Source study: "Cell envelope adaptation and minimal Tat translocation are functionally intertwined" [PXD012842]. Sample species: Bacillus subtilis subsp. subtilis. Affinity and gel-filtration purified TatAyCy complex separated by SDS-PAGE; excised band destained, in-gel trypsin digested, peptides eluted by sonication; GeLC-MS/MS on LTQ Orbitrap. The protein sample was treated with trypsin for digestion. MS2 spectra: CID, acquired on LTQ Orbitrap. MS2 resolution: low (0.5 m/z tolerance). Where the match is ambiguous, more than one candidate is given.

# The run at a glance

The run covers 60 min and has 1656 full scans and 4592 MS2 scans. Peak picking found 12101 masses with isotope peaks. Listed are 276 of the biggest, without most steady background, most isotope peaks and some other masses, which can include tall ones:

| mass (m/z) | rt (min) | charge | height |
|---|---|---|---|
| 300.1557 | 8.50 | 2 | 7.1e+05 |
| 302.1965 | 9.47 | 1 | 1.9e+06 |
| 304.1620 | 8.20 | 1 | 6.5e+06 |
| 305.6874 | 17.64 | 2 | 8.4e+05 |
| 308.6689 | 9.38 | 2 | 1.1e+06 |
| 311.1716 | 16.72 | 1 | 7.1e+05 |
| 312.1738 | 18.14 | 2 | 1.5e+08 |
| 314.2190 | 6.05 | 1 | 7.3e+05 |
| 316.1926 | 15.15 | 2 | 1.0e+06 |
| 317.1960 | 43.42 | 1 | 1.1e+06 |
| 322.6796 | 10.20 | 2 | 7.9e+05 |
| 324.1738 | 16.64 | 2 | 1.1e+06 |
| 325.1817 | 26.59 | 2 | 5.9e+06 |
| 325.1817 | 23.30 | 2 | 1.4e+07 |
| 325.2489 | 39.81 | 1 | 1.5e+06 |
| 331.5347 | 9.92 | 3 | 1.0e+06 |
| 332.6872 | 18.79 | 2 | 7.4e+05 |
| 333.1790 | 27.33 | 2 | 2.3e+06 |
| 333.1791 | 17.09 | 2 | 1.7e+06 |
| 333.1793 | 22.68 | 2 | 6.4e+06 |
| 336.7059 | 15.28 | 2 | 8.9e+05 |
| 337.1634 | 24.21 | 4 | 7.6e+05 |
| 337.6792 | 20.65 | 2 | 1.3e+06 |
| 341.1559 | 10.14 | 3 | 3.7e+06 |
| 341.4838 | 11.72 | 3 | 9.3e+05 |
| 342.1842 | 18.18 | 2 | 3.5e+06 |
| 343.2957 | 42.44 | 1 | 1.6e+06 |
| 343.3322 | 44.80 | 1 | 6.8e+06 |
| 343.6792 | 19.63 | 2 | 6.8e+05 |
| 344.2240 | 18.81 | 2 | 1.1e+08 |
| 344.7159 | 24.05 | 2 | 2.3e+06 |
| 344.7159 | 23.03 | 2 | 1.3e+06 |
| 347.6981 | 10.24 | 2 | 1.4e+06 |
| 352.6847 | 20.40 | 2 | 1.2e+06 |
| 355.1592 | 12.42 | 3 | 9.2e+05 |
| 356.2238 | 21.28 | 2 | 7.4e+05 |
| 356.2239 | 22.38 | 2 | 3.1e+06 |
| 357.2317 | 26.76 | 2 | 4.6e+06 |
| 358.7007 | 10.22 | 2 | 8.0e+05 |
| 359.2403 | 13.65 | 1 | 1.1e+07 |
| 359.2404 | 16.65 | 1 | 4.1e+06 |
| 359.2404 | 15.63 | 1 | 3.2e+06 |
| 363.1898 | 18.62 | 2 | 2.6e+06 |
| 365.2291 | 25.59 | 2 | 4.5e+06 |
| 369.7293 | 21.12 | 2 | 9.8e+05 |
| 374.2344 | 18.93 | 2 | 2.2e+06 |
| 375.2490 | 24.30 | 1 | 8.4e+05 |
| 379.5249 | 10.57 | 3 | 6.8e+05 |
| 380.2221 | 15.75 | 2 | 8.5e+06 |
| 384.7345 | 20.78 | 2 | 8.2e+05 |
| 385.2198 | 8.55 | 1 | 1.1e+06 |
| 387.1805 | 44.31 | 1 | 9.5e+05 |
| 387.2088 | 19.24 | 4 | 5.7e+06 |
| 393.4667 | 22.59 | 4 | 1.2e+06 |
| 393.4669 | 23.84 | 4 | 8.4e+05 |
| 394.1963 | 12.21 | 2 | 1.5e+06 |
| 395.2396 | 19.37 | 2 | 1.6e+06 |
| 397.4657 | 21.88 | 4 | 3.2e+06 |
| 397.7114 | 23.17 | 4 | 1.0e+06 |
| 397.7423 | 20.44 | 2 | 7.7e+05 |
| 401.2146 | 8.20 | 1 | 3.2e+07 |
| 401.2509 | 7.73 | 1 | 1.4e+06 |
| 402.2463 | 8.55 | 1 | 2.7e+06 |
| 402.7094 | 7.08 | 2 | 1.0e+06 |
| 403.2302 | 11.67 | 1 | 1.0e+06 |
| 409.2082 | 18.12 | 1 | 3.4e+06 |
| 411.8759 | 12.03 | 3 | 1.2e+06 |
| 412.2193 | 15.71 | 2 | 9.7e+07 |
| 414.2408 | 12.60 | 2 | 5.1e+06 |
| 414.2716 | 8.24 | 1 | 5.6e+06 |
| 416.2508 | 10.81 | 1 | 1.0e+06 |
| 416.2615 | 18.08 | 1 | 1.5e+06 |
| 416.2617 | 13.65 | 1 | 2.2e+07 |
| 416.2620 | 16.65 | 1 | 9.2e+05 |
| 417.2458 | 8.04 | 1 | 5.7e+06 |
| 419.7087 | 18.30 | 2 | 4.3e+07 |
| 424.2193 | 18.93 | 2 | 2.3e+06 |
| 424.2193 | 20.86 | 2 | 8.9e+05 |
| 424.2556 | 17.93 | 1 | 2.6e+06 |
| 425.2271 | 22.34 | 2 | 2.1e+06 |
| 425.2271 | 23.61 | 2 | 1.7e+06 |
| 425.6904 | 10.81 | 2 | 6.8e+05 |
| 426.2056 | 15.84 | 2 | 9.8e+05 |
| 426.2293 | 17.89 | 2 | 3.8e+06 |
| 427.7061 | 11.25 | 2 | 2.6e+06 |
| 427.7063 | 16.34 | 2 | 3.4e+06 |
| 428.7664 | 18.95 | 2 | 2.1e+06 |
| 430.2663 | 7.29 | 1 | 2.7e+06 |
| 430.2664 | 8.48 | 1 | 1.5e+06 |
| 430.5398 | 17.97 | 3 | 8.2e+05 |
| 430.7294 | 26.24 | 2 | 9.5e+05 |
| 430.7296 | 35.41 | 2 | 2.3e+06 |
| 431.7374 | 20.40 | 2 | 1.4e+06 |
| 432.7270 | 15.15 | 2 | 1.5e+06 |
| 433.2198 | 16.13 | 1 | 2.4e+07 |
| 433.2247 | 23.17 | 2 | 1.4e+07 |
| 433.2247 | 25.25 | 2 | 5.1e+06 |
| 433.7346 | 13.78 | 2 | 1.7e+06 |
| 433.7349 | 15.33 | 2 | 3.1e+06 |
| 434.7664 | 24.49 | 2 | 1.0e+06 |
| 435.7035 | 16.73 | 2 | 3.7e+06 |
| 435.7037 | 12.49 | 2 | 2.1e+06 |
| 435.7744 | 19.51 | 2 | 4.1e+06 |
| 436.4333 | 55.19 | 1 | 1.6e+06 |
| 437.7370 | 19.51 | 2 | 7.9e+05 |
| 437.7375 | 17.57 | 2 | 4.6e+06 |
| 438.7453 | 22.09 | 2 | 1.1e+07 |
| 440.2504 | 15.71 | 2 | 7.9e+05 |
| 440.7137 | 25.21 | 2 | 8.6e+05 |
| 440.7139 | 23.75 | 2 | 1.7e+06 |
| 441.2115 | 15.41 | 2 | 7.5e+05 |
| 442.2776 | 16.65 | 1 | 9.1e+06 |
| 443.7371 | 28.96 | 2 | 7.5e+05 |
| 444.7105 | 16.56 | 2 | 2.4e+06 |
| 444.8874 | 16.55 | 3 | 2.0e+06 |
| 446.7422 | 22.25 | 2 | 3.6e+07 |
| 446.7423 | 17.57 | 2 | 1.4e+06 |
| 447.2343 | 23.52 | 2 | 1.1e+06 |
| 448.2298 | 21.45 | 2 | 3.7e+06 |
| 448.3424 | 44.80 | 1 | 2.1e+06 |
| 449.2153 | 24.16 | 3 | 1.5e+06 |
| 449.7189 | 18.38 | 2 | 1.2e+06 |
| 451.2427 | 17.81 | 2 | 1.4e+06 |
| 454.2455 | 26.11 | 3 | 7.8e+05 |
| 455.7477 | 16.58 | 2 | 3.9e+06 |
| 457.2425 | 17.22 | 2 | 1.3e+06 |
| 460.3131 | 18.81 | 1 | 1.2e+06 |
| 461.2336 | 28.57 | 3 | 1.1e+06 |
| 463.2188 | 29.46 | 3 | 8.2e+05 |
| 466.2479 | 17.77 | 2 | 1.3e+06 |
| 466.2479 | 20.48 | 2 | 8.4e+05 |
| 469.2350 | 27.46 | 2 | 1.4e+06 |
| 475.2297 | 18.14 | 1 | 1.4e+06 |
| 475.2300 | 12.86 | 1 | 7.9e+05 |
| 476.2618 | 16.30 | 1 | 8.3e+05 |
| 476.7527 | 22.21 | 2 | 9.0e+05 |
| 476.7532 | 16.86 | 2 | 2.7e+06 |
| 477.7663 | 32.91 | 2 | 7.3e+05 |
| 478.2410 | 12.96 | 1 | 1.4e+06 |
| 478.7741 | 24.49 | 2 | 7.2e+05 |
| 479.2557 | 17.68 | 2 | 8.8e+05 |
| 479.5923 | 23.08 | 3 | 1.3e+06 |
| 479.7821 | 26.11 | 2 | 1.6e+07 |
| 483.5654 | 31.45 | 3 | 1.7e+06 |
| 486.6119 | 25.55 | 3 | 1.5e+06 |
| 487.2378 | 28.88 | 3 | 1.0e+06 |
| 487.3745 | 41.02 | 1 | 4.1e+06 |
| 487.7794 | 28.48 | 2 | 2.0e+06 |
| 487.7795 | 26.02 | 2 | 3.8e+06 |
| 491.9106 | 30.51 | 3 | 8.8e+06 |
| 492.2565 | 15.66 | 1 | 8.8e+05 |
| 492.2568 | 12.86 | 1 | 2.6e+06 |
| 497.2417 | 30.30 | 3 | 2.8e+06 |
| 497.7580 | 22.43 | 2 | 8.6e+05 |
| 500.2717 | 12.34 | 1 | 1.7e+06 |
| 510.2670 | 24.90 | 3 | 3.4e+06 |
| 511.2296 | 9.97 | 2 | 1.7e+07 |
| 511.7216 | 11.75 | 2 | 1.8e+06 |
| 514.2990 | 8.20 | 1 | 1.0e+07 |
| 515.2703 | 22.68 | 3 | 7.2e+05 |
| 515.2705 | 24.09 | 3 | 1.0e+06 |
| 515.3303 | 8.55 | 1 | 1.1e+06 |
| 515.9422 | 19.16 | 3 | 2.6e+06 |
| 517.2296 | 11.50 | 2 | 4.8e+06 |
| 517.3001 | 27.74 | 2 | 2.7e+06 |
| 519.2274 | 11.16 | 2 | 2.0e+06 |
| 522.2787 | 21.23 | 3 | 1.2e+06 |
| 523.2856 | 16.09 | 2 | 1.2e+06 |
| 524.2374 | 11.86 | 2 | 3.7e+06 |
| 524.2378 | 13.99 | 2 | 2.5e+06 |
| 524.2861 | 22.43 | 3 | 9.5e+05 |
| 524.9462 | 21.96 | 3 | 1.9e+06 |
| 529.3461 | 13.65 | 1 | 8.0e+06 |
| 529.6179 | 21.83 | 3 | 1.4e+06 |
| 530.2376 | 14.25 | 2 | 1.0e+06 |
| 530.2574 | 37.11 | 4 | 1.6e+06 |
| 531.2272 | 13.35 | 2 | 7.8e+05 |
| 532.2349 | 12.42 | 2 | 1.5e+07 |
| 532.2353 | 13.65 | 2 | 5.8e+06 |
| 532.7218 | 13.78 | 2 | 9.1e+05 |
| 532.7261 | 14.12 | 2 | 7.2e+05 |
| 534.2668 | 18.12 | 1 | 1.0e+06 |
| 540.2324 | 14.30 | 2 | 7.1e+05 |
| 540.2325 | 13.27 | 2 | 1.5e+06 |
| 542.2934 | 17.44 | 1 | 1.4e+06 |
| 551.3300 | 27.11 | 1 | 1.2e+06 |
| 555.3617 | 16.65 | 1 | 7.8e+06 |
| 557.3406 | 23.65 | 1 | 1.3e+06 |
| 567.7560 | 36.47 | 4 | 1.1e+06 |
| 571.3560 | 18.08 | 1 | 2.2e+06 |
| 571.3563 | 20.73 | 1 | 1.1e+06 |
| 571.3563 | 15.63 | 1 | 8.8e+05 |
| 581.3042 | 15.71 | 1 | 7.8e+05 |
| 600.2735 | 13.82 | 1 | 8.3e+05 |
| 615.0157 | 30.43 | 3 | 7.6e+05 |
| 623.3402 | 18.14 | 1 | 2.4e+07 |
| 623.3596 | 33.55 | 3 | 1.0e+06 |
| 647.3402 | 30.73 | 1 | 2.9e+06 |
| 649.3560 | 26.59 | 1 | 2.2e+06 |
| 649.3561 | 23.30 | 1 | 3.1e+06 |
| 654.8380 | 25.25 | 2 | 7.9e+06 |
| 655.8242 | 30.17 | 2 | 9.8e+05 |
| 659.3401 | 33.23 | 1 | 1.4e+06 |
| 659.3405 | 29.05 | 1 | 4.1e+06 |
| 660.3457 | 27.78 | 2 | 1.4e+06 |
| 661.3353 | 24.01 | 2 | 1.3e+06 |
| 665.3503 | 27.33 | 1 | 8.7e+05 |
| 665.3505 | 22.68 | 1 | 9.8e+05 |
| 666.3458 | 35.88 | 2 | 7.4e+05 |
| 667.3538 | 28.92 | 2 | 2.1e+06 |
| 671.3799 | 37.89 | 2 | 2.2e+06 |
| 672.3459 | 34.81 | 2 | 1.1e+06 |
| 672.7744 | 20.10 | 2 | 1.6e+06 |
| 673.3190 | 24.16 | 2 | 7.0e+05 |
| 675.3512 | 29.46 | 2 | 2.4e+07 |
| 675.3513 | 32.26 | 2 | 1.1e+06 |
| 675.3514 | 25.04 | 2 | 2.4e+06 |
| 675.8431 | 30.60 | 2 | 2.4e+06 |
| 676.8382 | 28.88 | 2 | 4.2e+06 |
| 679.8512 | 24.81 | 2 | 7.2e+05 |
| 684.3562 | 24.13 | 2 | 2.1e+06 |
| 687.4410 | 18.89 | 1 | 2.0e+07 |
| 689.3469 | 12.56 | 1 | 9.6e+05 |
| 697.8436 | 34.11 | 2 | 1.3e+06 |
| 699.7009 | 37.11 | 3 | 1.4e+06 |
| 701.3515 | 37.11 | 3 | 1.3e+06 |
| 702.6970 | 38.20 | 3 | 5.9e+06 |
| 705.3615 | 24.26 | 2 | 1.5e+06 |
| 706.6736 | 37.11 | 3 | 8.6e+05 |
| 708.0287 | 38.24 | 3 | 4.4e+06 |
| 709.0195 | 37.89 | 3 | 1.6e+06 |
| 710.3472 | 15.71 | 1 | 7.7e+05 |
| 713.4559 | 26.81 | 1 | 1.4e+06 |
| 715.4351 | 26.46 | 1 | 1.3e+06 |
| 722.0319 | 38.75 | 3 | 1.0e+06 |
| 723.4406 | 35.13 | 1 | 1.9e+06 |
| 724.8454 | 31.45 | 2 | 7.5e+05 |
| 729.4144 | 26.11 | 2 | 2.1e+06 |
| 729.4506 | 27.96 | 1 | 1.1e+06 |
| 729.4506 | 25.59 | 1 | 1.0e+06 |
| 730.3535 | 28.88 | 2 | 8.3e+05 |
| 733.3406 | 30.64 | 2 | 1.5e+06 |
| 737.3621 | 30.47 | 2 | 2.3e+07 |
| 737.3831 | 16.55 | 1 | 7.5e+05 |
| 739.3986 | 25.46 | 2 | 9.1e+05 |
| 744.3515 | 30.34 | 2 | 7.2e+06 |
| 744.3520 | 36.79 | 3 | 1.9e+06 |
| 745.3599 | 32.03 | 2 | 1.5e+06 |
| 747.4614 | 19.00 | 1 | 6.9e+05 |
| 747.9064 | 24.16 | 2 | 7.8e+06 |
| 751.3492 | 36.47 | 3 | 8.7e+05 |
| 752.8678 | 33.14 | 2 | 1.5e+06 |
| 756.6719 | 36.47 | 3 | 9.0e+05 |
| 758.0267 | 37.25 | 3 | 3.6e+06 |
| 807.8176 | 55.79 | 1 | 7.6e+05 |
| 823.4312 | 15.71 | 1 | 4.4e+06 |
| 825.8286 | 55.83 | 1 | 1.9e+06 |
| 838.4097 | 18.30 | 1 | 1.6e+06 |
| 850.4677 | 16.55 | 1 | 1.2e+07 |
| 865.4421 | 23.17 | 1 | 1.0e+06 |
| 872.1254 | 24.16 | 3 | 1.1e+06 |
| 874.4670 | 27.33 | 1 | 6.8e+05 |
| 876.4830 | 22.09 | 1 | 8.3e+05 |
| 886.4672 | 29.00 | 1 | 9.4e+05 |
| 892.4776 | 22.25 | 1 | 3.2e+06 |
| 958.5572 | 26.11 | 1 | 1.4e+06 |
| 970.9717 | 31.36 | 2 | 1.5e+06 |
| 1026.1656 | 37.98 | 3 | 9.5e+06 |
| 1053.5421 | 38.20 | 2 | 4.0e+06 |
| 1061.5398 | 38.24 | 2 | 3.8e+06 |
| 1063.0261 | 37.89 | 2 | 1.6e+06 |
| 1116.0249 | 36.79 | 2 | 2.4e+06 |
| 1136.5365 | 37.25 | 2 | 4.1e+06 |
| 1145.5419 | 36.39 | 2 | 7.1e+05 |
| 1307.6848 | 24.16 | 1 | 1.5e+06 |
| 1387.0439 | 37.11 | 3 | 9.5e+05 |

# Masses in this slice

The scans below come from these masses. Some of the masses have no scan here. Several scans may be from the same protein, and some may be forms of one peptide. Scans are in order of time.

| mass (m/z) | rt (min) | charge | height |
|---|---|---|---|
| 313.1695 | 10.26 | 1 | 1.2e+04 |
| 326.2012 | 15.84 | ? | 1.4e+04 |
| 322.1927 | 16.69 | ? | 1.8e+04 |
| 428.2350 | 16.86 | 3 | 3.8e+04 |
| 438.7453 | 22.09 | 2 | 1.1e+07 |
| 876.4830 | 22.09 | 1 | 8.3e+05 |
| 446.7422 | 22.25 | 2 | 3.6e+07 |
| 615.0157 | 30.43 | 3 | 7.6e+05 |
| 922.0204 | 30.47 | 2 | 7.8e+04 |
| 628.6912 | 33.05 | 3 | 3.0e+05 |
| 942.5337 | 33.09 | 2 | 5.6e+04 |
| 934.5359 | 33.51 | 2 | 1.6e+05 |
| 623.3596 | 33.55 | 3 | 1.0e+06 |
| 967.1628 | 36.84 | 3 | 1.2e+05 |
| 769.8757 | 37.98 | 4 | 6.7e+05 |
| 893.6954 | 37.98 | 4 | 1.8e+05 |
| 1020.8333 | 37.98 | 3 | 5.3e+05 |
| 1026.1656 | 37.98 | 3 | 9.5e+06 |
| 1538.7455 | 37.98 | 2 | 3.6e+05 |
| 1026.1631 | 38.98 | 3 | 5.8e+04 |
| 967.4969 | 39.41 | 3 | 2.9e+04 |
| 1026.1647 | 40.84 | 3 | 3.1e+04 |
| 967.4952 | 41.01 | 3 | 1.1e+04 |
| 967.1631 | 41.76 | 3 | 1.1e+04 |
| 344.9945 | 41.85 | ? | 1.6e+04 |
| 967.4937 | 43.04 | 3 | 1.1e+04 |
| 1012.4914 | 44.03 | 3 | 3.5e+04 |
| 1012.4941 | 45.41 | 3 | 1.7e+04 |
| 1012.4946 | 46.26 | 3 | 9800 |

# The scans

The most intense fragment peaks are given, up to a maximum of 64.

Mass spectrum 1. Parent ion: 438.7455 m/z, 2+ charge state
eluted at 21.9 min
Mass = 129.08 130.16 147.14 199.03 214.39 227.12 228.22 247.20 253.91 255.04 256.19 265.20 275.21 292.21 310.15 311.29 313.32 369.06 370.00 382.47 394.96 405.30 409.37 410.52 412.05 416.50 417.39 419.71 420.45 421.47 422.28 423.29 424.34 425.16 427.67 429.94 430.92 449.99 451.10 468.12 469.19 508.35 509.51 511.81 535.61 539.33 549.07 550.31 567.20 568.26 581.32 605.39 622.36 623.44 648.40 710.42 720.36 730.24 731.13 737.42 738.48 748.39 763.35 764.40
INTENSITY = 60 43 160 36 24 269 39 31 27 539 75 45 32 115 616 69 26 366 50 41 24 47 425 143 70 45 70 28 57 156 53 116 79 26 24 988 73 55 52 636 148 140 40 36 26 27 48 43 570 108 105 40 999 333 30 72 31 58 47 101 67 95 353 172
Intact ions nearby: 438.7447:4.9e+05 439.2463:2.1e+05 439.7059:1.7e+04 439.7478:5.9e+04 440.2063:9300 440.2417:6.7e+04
Candidate sequences:
* (+26.02)-LDNVVYK, probability 90%
Protein: Small ribosomal subunit protein uS4 (rpsD, P21466)
Assigned peaks: 129.08 is y1-H2O, 147.14 is y1, 227.12 is a2, 255.04 is b2, 292.21 is y2-H2O, 310.15 is y2, 369.06 is b3, 370.00 is b3+i, 409.37 is y3, 410.52 is y3+i, 429.94 is prec-H2O^2, 468.12 is b4, 469.19 is b4+i, 508.35 is y4, 509.51 is y4+i, 567.20 is b5, 568.26 is b5+i, 605.39 is y5-NH3, 622.36 is y5, 623.44 is y5+i, 720.36 is y6-NH3, 730.24 is b6, 737.42 is y6

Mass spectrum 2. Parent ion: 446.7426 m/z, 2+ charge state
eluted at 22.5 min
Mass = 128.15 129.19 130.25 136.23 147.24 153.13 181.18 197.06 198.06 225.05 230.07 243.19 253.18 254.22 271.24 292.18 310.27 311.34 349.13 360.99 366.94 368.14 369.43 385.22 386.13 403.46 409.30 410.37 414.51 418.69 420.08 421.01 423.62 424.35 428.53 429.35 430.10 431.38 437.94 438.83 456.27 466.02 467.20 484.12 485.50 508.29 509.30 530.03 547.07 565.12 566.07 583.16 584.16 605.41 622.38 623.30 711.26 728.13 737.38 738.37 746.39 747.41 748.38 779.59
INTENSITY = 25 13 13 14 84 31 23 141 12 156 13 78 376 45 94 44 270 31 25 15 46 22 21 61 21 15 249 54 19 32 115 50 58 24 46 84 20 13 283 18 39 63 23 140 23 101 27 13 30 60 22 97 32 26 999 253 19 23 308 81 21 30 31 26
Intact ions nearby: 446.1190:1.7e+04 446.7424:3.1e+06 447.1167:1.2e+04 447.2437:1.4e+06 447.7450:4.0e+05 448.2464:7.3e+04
Compared with scan 1, this peptide measures about 15.99 Da heavier. Recurring here: scan 1's y1, y2, y3, y4, y5 and y6. Moved by the same mass: that scan's b2 to 271.24, b3 to 385.22, b4 to 484.12, b5 to 583.16, b6 to 746.39.
Candidate sequences:
* (+42.01)-LDNVVYK, probability 70%
Protein: Small ribosomal subunit protein uS4 (rpsD, P21466), if the peptide is right
Assigned peaks: 128.15 is a1, 147.24 is y1, 243.19 is a2, 253.18 is b2-H2O, 271.24 is b2, 292.18 is y2-H2O, 310.27 is y2, 385.22 is b3, 386.13 is b3+i, 409.30 is y3, 410.37 is y3+i, 437.94 is prec-H2O^2, 484.12 is b4, 508.29 is y4, 509.30 is y4+i, 583.16 is b5, 584.16 is b5+i, 605.41 is y5-NH3, 622.38 is y5, 623.30 is y5+i, 737.38 is y6, 738.37 is y6+i, 746.39 is b6

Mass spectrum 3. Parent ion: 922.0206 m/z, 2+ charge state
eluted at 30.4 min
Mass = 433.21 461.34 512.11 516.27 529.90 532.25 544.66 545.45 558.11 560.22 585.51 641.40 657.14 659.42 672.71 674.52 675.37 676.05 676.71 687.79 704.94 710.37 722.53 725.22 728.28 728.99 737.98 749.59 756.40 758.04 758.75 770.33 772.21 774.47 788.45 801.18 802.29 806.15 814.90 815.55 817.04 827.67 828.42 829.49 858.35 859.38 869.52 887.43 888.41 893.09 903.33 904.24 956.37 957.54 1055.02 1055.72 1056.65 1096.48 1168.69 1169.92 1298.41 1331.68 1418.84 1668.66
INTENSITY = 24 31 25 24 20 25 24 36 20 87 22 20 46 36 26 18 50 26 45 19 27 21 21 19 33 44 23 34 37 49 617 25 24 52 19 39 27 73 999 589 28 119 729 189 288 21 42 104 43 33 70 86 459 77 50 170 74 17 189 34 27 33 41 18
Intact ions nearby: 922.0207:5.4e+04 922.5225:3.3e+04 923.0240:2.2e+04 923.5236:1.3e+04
Candidate sequences:
* VDIPSYLVKPGQ(+0.98)TIGVR, probability 98%
Protein: Small ribosomal subunit protein uS4 (rpsD, P21466)
Assigned peaks: 512.11 is b5, 545.45 is y5, 675.37 is b6, 758.75 is y14^2, 770.33 is b7-H2O, 788.45 is b7, 814.90 is y15^2, 828.42 is y8, 829.49 is y8+i, 869.52 is b8-H2O, 887.43 is b8, 888.41 is b8+i, 956.37 is y9, 957.54 is y9+i, 1055.72 is y10, 1056.65 is y10+i, 1168.69 is y11, 1331.68 is y12, 1418.84 is y13

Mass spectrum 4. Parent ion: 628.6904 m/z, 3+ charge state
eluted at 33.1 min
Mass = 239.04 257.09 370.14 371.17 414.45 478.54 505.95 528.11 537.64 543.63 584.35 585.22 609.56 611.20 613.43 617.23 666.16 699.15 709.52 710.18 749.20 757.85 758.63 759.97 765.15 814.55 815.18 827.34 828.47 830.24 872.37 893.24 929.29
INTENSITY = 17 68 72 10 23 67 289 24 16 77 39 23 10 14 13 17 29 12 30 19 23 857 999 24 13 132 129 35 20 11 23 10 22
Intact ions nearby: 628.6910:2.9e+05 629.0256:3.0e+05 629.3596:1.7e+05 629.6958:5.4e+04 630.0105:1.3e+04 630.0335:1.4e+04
Candidate sequences:
* (+42.01)-VDIPSYLVKPGQTIGVR, probability 85%
Protein: Small ribosomal subunit protein uS4 (rpsD, P21466)
Assigned peaks: 370.14 is b3, 371.17 is b3+i, 414.45 is y8^2, 478.54 is y9^2, 505.95 is y14^3, 584.35 is y11^2, 666.16 is y12^2, 709.52 is y13^2, 757.85 is y14^2, 814.55 is y15^2, 827.34 is y8, 828.47 is y8+i, 929.29 is b8

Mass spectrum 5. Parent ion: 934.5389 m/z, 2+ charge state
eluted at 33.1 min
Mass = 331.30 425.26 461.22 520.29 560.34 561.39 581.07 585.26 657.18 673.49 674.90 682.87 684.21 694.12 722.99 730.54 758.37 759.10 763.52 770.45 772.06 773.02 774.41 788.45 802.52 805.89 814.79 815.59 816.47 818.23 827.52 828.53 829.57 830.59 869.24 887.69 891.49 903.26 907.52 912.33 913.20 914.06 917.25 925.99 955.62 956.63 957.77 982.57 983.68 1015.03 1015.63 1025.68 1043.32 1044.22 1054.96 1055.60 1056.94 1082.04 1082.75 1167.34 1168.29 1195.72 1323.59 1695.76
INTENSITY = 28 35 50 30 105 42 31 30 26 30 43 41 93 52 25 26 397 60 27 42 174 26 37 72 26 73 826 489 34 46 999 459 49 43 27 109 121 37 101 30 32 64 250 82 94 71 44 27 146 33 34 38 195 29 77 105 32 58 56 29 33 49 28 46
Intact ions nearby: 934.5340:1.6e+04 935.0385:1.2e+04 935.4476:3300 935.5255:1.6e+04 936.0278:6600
Candidate sequences:
* (+26.02)-VDIPSYLVKPGQTIGVR, probability 85%
Protein: Small ribosomal subunit protein uS4 (rpsD, P21466)
Assigned peaks: 331.30 is y3, 520.29 is b5-H2O, 730.54 is y7, 758.37 is y14^2, 814.79 is y15^2 or b7, 827.52 is y8, 828.53 is y8+i, 925.99 is prec-H2O^2, 955.62 is y9, 956.63 is y9+i, 1054.96 is y10, 1195.72 is b11

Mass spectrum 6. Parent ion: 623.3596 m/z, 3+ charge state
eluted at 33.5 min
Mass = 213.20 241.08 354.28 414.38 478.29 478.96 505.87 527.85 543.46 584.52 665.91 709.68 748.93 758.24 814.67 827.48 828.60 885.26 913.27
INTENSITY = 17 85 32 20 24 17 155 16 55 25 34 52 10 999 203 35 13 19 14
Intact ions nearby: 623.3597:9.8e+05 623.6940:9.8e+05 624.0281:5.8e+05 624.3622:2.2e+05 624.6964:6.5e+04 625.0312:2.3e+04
Relative to scan 4, the neutral mass is about 15.99 Da lighter. Shared peaks include scan 4's y8, y9^2, y11^2, y12^2, y13^2, y14^2, y14^3 and y15^2. Shifted by that mass: that scan's b3 to 354.28.
Candidate sequences:
* (+26.02)-VDIPSYLVKPGQTIGVR, probability 85%
Protein: Small ribosomal subunit protein uS4 (rpsD, P21466)
Assigned peaks: 241.08 is b2, 354.28 is b3, 478.29 is y9^2, 505.87 is y14^3, 543.46 is y15^3, 584.52 is y11^2, 665.91 is y12^2, 709.68 is y13^2, 758.24 is y14^2, 814.67 is y15^2, 827.48 is y8, 828.60 is y8+i

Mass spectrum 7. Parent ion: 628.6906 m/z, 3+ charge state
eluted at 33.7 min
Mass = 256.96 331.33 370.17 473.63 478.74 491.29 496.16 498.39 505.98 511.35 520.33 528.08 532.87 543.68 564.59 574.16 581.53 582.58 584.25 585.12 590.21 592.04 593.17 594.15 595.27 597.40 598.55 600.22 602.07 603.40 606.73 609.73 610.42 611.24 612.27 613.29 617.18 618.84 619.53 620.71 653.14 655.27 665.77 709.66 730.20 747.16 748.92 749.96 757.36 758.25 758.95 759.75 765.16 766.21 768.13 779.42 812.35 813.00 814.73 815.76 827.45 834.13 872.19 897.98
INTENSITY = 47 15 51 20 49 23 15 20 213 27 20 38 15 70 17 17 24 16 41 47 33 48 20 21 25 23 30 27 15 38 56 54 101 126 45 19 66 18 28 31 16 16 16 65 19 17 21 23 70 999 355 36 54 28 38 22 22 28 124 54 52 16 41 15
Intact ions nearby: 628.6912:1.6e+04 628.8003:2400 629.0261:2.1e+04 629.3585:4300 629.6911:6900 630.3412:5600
Same precursor as scan 4. Recurring here: that scan's b3, y8, y14^2, y14^3 and y15^2.
Candidate sequences:
* (+42.01)-VDIPSYLVKPGQTIGVR, probability 85%
Protein: Small ribosomal subunit protein uS4 (rpsD, P21466)
Assigned peaks: 370.17 is b3, 505.98 is y14^3, 758.25 is y14^2, 812.35 is b7-H2O, 814.73 is y15^2, 827.45 is y8

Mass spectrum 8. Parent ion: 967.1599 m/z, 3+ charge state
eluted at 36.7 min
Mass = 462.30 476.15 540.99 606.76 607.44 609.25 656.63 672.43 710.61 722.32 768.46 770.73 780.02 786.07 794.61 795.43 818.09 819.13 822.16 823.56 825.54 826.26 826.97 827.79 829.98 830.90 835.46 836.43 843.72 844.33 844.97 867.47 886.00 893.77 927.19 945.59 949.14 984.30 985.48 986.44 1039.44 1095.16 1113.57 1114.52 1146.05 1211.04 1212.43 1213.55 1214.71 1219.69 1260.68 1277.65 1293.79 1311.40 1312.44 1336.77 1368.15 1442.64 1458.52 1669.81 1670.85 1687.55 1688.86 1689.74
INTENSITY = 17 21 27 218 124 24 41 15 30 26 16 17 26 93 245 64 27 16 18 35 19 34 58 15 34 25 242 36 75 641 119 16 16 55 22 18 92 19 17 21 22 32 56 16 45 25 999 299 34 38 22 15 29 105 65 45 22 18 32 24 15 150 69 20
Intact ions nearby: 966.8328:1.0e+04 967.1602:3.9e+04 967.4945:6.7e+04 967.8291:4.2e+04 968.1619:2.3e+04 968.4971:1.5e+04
Candidate sequences:
* N(+0.98)LSIIKESVEVNNFVPEYLTFDAEK, probability 25%
Protein: Small ribosomal subunit protein uS4 (rpsD, P21466), if the peptide is right
Assigned peaks: 606.76 is y10^2, 607.44 is b11^2, 609.25 is y5, 786.07 is b14-H2O^2, 794.61 is b14^2, 835.46 is b15-H2O^2 or y14-NH3^2, 843.72 is y14^2, 986.44 is y8, 1146.05 is b20^2, 1212.43 is y10, 1219.69 is b21^2, 1311.40 is y11, 1368.15 is b24-H2O^2, 1458.52 is y12, 1687.55 is b15

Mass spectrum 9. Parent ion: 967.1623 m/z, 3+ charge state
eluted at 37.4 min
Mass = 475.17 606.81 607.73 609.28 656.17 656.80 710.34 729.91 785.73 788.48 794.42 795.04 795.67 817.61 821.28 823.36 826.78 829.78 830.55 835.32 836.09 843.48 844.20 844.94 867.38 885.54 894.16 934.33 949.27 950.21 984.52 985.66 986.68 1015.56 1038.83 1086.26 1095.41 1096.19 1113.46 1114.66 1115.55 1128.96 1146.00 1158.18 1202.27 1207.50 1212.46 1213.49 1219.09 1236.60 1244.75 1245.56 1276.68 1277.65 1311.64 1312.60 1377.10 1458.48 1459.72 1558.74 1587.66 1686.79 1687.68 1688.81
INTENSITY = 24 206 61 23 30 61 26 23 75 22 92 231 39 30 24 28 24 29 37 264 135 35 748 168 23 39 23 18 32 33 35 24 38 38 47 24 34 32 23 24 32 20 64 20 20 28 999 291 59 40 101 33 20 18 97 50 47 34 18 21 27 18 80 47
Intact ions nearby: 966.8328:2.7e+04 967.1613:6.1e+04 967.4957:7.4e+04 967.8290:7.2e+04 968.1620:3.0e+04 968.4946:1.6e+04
Candidate sequences:
* NLSIIKESVEVNNFVPEYLTFDAEK isolated at M+1, probability 30%
* NLSIIKESVEVN(+0.98)NFVPEYLTFDAEK, probability 30%
* NLSIIKESVEVNN(+0.98)FVPEYLTFDAEK, probability 25%
* N(+0.98)LSIIKESVEVNNFVPEYLTFDAEK, probability 15%
Protein: Small ribosomal subunit protein uS4 (rpsD, P21466)
Assigned peaks (best match): 606.81 is b11^2 or y10^2, 609.28 is y5, 710.34 is y6, 729.91 is y12^2, 794.42 is b14^2, 823.36 is y7, 844.20 is b15^2 or y14^2, 885.54 is b8, 984.52 is b9, 985.66 is b9+i, 1038.83 is b18^2, 1113.46 is b10, 1212.46 is y10, 1213.49 is y10+i, 1219.09 is b21^2, 1311.64 is y11, 1312.60 is y11+i, 1587.66 is b14

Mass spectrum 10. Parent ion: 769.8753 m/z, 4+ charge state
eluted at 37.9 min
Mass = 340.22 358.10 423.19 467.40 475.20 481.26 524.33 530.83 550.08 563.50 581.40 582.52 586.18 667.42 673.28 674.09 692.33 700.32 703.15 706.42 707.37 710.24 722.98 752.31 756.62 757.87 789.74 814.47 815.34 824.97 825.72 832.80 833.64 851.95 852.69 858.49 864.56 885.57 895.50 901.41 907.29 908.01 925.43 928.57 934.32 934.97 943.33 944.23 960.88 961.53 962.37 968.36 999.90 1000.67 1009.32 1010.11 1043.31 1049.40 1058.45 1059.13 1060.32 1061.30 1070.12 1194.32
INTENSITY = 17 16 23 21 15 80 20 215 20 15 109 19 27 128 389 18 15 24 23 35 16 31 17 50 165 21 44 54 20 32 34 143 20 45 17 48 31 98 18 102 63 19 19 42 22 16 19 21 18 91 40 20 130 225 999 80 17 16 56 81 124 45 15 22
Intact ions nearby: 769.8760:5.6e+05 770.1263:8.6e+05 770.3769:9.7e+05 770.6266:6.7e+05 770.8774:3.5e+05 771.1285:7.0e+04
Candidate sequences:
* (+42.01)-ESVEVNNFVPEYLTFDAEKLEGTFTR, probability 85%
Protein: Small ribosomal subunit protein uS4 (rpsD, P21466)
Assigned peaks: 423.19 is y3, 524.33 is y4, 530.83 is b9^2, 581.40 is y5, 582.52 is y5+i, 586.18 is b5, 667.42 is y17-H2O^3 or y17-NH3^3, 673.28 is y17^3, 700.32 is b6, 710.24 is y6, 832.80 is b14^2, 901.41 is y23-H2O^3, 961.53 is b8, 962.37 is b8+i, 1009.32 is y17^2

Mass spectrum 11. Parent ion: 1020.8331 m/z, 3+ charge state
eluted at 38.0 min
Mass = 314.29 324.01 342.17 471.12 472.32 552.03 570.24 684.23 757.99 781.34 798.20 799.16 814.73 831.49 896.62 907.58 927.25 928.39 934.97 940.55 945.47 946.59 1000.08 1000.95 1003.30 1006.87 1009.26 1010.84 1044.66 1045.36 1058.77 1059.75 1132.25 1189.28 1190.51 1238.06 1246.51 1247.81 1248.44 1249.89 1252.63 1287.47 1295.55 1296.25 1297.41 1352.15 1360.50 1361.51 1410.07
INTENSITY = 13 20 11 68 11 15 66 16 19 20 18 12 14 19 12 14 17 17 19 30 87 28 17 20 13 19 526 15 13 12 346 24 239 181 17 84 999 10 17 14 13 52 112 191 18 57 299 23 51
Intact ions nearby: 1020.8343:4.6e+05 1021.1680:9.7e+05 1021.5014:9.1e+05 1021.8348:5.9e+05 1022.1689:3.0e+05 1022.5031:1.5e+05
Candidate sequences:
* (+26.02)-ESVEVNNFVPEYLTFDAEKLEGTFTR, probability 40%
Protein: Small ribosomal subunit protein uS4 (rpsD, P21466), if the peptide is right
Assigned peaks: 324.01 is b3-H2O, 471.12 is b4, 472.32 is b4+i, 570.24 is b5, 781.34 is b7-NH3, 945.47 is b8, 1009.26 is y17^2, 1058.77 is y18^2, 1132.25 is y19^2, 1189.28 is y20^2, 1238.06 is y21-NH3^2, 1246.51 is y21^2, 1295.55 is y22^2, 1360.50 is y23^2, 1410.07 is y24^2

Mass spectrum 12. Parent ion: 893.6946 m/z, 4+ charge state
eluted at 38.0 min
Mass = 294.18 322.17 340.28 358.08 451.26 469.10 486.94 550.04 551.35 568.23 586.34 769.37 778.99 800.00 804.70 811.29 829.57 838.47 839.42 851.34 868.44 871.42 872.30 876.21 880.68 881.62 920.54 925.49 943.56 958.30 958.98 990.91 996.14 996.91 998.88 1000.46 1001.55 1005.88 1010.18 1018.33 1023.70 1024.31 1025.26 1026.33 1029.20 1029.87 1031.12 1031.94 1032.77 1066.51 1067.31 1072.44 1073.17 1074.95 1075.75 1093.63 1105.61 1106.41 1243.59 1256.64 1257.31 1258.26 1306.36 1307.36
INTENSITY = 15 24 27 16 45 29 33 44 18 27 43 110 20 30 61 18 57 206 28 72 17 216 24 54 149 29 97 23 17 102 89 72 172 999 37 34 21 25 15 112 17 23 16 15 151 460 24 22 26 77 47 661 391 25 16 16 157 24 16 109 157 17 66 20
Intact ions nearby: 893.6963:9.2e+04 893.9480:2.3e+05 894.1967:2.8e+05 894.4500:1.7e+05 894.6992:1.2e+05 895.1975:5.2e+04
Candidate sequences: no reliable match

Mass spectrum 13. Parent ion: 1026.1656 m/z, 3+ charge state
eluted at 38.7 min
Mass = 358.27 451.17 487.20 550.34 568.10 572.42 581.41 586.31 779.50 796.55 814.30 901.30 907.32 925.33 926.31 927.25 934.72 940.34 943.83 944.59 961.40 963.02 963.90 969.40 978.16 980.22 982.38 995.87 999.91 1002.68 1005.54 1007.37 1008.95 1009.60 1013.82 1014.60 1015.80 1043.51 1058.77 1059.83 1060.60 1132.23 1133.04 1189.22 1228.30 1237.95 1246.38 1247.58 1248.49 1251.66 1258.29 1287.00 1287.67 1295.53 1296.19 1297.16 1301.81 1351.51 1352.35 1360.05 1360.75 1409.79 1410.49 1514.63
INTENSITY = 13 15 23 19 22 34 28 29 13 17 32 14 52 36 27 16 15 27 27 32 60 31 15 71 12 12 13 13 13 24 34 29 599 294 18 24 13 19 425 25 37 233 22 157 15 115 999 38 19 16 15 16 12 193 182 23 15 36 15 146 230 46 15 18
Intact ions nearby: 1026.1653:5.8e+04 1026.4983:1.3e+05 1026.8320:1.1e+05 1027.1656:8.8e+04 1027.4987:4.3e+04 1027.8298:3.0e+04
Candidate sequences:
* (+42.01)-ESVEVNNFVPEYLTFDAEKLEGTFTR, probability 35%
Protein: Small ribosomal subunit protein uS4 (rpsD, P21466), if the peptide is right
Assigned peaks: 487.20 is b4, 581.41 is y5, 586.31 is b5, 907.32 is y23^3, 940.34 is y24^3, 961.40 is b8, 969.40 is y25^3, 1008.95 is y17^2, 1058.77 is y18^2, 1060.60 is b9, 1132.23 is y19^2, 1189.22 is y20^2, 1237.95 is y21-NH3^2, 1246.38 is y21^2, 1295.53 is y22^2, 1360.05 is y23^2, 1409.79 is y24^2

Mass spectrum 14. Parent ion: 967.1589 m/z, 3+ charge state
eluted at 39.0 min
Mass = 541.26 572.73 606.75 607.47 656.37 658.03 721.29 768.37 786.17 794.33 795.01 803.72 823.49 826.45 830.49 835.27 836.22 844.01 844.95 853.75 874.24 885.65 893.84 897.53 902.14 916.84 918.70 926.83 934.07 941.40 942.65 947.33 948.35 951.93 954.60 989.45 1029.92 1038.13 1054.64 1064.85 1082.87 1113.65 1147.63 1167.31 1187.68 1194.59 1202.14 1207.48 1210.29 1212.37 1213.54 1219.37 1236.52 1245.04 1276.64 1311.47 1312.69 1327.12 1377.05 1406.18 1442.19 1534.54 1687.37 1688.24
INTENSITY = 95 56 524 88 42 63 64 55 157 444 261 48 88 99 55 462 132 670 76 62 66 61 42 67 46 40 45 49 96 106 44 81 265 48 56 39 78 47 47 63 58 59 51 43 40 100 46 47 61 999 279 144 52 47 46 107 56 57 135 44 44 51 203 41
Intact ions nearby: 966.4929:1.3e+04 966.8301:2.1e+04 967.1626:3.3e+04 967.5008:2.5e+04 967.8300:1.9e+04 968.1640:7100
Candidate sequences:
* NLSIIKESVEVNN(+0.98)FVPEYLTFDAEK, probability 45%
* NLSIIKESVEVN(+0.98)NFVPEYLTFDAEK, probability 35%
Protein: Small ribosomal subunit protein uS4 (rpsD, P21466), if the peptide is right
Assigned peaks (best match): 541.26 is b5, 606.75 is b11^2 or y10^2, 656.37 is y11^2, 786.17 is b14-H2O^2 or b14-NH3^2, 795.01 is b14^2, 823.49 is y7, 835.27 is b15-H2O^2 or y14-H2O^2, 844.01 is y14^2 or b15^2, 893.84 is y15^2, 948.35 is b17-H2O^2, 1194.59 is b11-H2O, 1212.37 is y10, 1213.54 is y10+i, 1219.37 is b21^2, 1236.52 is y21^2, 1311.47 is y11, 1377.05 is b24^2, 1687.37 is y14, 1688.24 is y14+i

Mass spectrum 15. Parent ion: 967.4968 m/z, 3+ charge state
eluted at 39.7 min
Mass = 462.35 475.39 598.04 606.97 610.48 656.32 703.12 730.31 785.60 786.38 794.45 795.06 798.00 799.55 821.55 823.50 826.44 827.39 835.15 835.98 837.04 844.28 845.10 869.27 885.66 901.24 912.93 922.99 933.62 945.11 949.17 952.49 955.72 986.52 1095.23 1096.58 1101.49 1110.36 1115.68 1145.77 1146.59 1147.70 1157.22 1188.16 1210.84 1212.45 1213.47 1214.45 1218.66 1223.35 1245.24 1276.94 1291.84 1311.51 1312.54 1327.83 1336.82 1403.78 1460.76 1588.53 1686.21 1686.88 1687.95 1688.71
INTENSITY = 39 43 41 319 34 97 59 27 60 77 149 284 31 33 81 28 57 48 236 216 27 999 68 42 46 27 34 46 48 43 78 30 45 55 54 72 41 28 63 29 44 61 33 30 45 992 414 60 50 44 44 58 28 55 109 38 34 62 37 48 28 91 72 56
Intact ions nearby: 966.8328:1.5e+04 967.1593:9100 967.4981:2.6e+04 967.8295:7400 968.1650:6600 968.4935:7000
Candidate sequences:
* N(+0.98)LSIIKESVEVNNFVPEYLTFDAEK isolated at M+1, probability 60%
* NLSIIKESVEVN(+0.98)NFVPEYLTFDAEK isolated at M+1, probability 10%
* NLSIIKESVEVNNFVPEYLTFDAEK isolated at M+2, probability 10%
Protein: Small ribosomal subunit protein uS4 (rpsD, P21466)
Assigned peaks (best match): 462.35 is y4, 606.97 is y10^2, 656.32 is y11^2 or b12-NH3^2, 795.06 is b14^2, 799.55 is b7, 823.50 is y7, 835.15 is y14-H2O^2, 844.28 is y14^2, 986.52 is y8, 1096.58 is b10-H2O, 1212.45 is y10, 1213.47 is y10+i, 1312.54 is b23^2, 1327.83 is b12, 1686.88 is y14

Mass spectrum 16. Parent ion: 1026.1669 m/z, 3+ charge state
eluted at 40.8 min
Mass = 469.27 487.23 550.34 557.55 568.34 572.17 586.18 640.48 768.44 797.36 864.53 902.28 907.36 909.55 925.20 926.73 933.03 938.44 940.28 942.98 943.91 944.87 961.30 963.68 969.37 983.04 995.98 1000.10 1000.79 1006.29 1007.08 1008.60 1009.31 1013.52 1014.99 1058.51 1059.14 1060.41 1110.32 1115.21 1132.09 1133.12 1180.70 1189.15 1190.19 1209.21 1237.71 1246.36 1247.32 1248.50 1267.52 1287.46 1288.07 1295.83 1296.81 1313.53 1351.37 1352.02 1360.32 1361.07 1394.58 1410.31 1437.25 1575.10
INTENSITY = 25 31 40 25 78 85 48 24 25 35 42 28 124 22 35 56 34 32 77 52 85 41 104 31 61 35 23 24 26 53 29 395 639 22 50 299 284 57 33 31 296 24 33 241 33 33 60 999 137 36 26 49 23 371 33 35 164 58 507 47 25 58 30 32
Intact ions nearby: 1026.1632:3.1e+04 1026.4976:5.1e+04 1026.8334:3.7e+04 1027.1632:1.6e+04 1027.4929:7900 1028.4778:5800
Candidate sequences:
* (+42.01)-ESVEVNNFVPEYLTFDAEKLEGTFTR, probability 30%
Protein: Small ribosomal subunit protein uS4 (rpsD, P21466), if the peptide is right
Assigned peaks: 469.27 is b4-H2O, 487.23 is b4, 568.34 is b5-H2O, 586.18 is b5, 797.36 is b7-NH3, 907.36 is y23^3, 961.30 is b8, 1009.31 is y17^2, 1058.51 is y18^2, 1060.41 is b9, 1132.09 is y19^2, 1189.15 is y20^2, 1246.36 is y21^2, 1295.83 is y22^2, 1351.37 is y23-H2O^2, 1360.32 is y23^2

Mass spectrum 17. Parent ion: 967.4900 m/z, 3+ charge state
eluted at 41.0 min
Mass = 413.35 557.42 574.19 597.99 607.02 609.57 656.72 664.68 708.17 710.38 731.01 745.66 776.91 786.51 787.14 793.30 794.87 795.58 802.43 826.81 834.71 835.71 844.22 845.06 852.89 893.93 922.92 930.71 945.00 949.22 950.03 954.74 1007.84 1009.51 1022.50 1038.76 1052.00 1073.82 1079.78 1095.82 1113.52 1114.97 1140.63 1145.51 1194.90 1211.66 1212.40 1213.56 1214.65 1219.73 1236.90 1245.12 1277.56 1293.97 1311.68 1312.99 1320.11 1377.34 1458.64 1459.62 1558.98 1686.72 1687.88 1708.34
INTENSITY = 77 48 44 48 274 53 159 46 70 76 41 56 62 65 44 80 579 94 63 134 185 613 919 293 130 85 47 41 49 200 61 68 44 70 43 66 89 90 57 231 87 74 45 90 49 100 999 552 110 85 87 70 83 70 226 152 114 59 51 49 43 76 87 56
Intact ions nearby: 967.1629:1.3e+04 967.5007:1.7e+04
Candidate sequences:
* NLSIIKESVEVN(+0.98)NFVPEYLTFDAEK isolated at M+1, probability 30%
* N(+0.98)LSIIKESVEVN(+0.98)NFVPEYLTFDAEK, probability 15%
* N(+0.98)LSIIKESVEVNN(+0.98)FVPEYLTFDAEK, probability 15%
* N(+0.98)LSIIKESVEVNNFVPEYLTFDAEK isolated at M+1, probability 10%
Protein: Small ribosomal subunit protein uS4 (rpsD, P21466), if the peptide is right
Assigned peaks (best match): 557.42 is b10^2, 607.02 is b11^2 or y10^2, 656.72 is y11^2, 710.38 is y6, 794.87 is b14^2, 844.22 is y14^2 or b15^2, 893.93 is y15^2, 1007.84 is y17^2, 1052.00 is y18^2, 1095.82 is b19^2, 1113.52 is b10, 1212.40 is y10, 1213.56 is y10+i, 1219.73 is b21^2, 1236.90 is y21^2, 1277.56 is b22^2, 1311.68 is y11, 1312.99 is b23^2, 1377.34 is b24^2, 1458.64 is y12, 1459.62 is y12+i, 1687.88 is b15 or y14

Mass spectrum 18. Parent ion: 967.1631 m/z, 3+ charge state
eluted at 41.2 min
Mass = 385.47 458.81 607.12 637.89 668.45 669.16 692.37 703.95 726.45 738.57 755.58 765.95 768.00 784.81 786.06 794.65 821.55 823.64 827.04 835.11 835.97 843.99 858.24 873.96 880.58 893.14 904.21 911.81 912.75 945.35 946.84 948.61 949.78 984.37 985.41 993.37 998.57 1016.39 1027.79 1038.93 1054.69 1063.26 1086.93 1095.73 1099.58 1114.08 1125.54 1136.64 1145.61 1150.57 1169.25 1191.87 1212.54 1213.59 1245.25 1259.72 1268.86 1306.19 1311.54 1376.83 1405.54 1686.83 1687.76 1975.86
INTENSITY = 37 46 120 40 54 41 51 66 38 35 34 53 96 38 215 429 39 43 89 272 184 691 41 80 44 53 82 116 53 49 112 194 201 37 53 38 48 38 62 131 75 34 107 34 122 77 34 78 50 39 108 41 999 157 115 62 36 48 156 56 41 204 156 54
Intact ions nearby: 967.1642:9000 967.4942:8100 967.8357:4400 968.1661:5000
Candidate sequences:
* N(+0.98)LSIIKESVEVNNFVPEYLTFDAEK, probability 50%
* NLSIIKESVEVNNFVPEYLTFDAEK isolated at M+1, probability 25%
Protein: Small ribosomal subunit protein uS4 (rpsD, P21466), if the peptide is right
Assigned peaks (best match): 607.12 is b11^2 or y10^2, 786.06 is b14-H2O^2, 794.65 is b14^2, 843.99 is y14^2, 948.61 is b17-H2O^2, 985.41 is b9, 998.57 is y17-H2O^2, 1038.93 is b18^2, 1086.93 is b19-H2O^2 or b19-NH3^2, 1095.73 is b19^2, 1212.54 is y10, 1311.54 is y11, 1686.83 is y14

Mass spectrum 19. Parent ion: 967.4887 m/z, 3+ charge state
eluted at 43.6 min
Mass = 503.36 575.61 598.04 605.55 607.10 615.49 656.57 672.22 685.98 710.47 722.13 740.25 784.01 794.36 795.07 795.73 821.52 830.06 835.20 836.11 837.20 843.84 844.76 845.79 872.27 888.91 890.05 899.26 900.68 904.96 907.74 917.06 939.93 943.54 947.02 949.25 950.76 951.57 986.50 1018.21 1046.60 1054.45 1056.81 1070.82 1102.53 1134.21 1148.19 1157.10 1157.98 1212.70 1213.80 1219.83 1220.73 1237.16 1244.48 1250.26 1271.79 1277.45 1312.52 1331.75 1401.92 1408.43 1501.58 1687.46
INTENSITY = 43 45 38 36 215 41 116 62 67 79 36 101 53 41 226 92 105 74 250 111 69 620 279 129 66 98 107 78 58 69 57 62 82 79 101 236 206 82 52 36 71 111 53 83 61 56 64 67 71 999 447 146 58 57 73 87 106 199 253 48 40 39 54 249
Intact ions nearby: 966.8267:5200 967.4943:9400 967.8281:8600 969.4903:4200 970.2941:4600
Candidate sequences: unknown

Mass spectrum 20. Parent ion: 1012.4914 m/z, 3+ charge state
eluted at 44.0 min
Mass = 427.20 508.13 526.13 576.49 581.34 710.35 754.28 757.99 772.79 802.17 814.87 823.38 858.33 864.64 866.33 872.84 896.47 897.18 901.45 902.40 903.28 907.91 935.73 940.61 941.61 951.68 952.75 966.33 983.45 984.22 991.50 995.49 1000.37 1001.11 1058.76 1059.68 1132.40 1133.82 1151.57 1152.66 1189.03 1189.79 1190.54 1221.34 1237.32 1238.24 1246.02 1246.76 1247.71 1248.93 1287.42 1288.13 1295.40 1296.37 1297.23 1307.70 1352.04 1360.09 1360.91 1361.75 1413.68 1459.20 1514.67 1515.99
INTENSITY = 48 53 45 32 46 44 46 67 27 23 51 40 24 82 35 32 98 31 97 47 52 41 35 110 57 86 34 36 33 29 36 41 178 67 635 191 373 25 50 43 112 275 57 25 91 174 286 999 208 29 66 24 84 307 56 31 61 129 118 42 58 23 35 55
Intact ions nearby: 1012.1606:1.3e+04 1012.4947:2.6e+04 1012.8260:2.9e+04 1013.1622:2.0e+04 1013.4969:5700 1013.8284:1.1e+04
Candidate sequences:
* ESVEVNNFVPEYLTFDAEKLEGTFTR isolated at M+1, probability 65%
Protein: Small ribosomal subunit protein uS4 (rpsD, P21466), if the peptide is right
Assigned peaks: 427.20 is b4-H2O, 576.49 is y10^2, 581.34 is y5, 710.35 is y6, 754.28 is b7-H2O, 757.99 is y13^2, 823.38 is y7, 901.45 is b8-H2O or y23-H2O^3, 940.61 is y24^3, 951.68 is y8 or y16-H2O^2, 1058.76 is y18^2, 1132.40 is y19^2, 1151.57 is y10, 1152.66 is y10+i, 1189.03 is y20^2, 1237.32 is y21-H2O^2, 1246.02 is y21^2, 1295.40 is y22^2, 1360.09 is y23^2, 1413.68 is y12, 1514.67 is y13

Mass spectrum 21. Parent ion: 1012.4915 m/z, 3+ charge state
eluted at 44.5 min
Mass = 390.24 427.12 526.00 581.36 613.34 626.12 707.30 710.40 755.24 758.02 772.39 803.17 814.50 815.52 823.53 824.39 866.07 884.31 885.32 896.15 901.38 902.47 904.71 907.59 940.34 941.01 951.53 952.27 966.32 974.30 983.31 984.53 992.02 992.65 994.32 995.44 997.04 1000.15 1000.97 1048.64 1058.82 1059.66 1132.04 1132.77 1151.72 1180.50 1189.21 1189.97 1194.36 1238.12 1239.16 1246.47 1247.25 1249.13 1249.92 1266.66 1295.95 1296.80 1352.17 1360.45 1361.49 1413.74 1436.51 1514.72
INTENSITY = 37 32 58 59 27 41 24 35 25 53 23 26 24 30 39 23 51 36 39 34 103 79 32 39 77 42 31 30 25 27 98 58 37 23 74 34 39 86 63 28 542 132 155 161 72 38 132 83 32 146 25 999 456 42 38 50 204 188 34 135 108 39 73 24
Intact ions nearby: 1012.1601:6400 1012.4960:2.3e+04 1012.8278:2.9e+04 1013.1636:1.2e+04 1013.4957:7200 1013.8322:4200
Candidate sequences:
* ESVEVNNFVPEYLTFDAEKLEGTFTR isolated at M+1, probability 70%
* ESVEVN(+0.98)NFVPEYLTFDAEKLEGTFTR, probability 5%
Protein: Small ribosomal subunit protein uS4 (rpsD, P21466), if the peptide is right
Assigned peaks (best match): 427.12 is b4-H2O, 581.36 is y5, 710.40 is y6, 758.02 is y13^2, 772.39 is b7, 814.50 is y14^2, 823.53 is y7, 824.39 is y7+i, 896.15 is y15^2, 901.38 is b8-H2O or y23-H2O^3, 951.53 is y8, 1000.15 is y17-H2O^2, 1058.82 is y18^2, 1132.04 is y19^2, 1151.72 is y10, 1189.21 is y20^2, 1246.47 is y21^2, 1266.66 is y11, 1295.95 is y22^2, 1360.45 is y23^2, 1413.74 is y12, 1514.72 is y13

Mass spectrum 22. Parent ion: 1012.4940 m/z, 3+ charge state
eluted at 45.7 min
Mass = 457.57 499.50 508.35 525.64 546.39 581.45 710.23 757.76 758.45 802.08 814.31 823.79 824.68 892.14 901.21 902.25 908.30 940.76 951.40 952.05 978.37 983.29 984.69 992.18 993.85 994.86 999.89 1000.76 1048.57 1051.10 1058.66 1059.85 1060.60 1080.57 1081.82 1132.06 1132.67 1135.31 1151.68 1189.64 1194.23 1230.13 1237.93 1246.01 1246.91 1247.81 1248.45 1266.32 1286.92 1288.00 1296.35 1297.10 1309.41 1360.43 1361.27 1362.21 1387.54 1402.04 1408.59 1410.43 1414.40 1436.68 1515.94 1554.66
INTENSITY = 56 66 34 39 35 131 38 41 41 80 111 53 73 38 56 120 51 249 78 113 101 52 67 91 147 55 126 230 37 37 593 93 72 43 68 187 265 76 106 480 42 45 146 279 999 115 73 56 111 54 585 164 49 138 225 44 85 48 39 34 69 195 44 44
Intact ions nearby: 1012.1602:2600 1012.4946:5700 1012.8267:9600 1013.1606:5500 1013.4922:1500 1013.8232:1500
Candidate sequences:
* ESVEVNN(+0.98)FVPEYLTFDAEKLEGTFTR, probability 50%
* ESVEVNNFVPEYLTFDAEKLEGTFTR isolated at M+1, probability 35%
* ESVEVN(+0.98)NFVPEYLTFDAEKLEGTFTR, probability 5%
Protein: Small ribosomal subunit protein uS4 (rpsD, P21466)
Assigned peaks (best match): 581.45 is y5, 814.31 is y14^2, 940.76 is y24^3, 978.37 is b17^2, 1058.66 is y18^2, 1080.57 is y9, 1132.06 is y19^2, 1151.68 is y10, 1189.64 is y20^2, 1237.93 is y21-H2O^2, 1246.91 is y21^2, 1296.35 is y22^2, 1408.59 is b12, 1410.43 is y24^2

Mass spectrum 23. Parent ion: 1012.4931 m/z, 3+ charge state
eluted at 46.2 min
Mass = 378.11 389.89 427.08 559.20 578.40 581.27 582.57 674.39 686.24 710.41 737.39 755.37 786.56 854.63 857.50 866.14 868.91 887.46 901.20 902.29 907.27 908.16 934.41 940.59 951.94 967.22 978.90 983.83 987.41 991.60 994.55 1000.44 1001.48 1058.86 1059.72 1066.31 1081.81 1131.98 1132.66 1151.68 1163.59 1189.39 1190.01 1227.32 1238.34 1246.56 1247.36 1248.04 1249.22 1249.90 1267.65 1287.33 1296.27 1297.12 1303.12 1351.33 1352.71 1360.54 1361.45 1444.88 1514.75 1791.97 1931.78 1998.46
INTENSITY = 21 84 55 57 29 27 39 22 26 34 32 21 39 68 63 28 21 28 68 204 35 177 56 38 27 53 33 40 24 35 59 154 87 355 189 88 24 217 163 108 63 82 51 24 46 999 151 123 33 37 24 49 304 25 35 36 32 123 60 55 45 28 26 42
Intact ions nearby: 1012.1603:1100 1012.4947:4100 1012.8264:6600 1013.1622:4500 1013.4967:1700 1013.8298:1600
Candidate sequences:
* ESVEVNN(+0.98)FVPEYLTFDAEKLEGTFTR, probability 20%
* ESVEVN(+0.98)NFVPEYLTFDAEKLEGTFTR, probability 10%
* ESVEVNNFVPEYLTFDAEKLEGTFTR isolated at M+1, probability 5%
Protein: Small ribosomal subunit protein uS4 (rpsD, P21466), if the peptide is right
Assigned peaks (best match): 581.27 is y5, 710.41 is y6, 902.29 is b8-H2O, 940.59 is y24^3, 1000.44 is y17-H2O^2 or y17-NH3^2, 1058.86 is y18^2, 1131.98 is y19^2, 1151.68 is y10, 1163.59 is b20^2, 1189.39 is y20^2, 1246.56 is y21^2, 1248.04 is b22-NH3^2 or b22-H2O^2, 1296.27 is y22^2, 1360.54 is y23^2, 1444.88 is y25-H2O^2, 1514.75 is y13

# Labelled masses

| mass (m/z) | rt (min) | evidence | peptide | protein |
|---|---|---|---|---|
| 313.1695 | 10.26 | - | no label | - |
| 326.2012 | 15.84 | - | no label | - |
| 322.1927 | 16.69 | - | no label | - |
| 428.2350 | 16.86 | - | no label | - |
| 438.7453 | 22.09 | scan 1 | (+26.02)-LDNVVYK | rpsD |
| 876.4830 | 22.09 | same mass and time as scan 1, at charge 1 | (+26.02)-LDNVVYK | rpsD |
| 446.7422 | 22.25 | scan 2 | (+42.01)-LDNVVYK (uncertain) | rpsD, if the peptide is right |
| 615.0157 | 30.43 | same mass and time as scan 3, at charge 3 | VDIPSYLVKPGQ(+0.98)TIGVR | rpsD |
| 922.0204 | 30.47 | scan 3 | VDIPSYLVKPGQ(+0.98)TIGVR | rpsD |
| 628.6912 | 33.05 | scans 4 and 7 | (+42.01)-VDIPSYLVKPGQTIGVR | rpsD |
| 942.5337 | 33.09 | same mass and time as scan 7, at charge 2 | (+42.01)-VDIPSYLVKPGQTIGVR | rpsD |
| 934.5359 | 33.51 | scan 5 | (+26.02)-VDIPSYLVKPGQTIGVR | rpsD |
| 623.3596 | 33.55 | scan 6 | (+26.02)-VDIPSYLVKPGQTIGVR | rpsD |
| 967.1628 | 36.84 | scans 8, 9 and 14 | NLSIIKESVEVNN(+0.98)FVPEYLTFDAEK (only a guess) | rpsD, if the peptide is right |
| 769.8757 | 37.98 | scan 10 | (+42.01)-ESVEVNNFVPEYLTFDAEKLEGTFTR | rpsD |
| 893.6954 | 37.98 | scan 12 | no label | - |
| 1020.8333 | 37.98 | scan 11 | (+26.02)-ESVEVNNFVPEYLTFDAEKLEGTFTR (only a guess) | rpsD, if the peptide is right |
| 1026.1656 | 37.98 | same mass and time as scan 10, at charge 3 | (+42.01)-ESVEVNNFVPEYLTFDAEKLEGTFTR | rpsD |
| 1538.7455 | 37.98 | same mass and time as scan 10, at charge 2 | (+42.01)-ESVEVNNFVPEYLTFDAEKLEGTFTR | rpsD |
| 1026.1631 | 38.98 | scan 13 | (+42.01)-ESVEVNNFVPEYLTFDAEKLEGTFTR (only a guess) | rpsD, if the peptide is right |
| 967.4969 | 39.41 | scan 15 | N(+0.98)LSIIKESVEVNNFVPEYLTFDAEK isolated at M+1 (uncertain) | rpsD |
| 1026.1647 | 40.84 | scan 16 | (+42.01)-ESVEVNNFVPEYLTFDAEKLEGTFTR (only a guess) | rpsD, if the peptide is right |
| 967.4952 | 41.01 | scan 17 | NLSIIKESVEVN(+0.98)NFVPEYLTFDAEK isolated at M+1 (only a guess) | rpsD, if the peptide is right |
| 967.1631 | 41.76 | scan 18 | N(+0.98)LSIIKESVEVNNFVPEYLTFDAEK (only a guess) | rpsD, if the peptide is right |
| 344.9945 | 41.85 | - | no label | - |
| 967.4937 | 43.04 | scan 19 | no label | - |
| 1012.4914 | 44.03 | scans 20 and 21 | ESVEVNNFVPEYLTFDAEKLEGTFTR isolated at M+1 (uncertain) | rpsD, if the peptide is right |
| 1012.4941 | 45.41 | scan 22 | ESVEVNN(+0.98)FVPEYLTFDAEKLEGTFTR (modification uncertain) | rpsD |
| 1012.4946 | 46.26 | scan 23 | ESVEVNN(+0.98)FVPEYLTFDAEKLEGTFTR (only a guess) | rpsD, if the peptide is right |

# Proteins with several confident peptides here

- Scans 1, 3, 4, 5, 6, 7, 9, 10, 15 and 22: 4 peptides of Small ribosomal subunit protein uS4 (rpsD, P21466). These scans cover residues 94-100, 126-142 and 147-178 of its 200 residues. Scans 2, 8, 11, 13, 14, 16, 17, 18, 20, 21 and 23 may belong here too.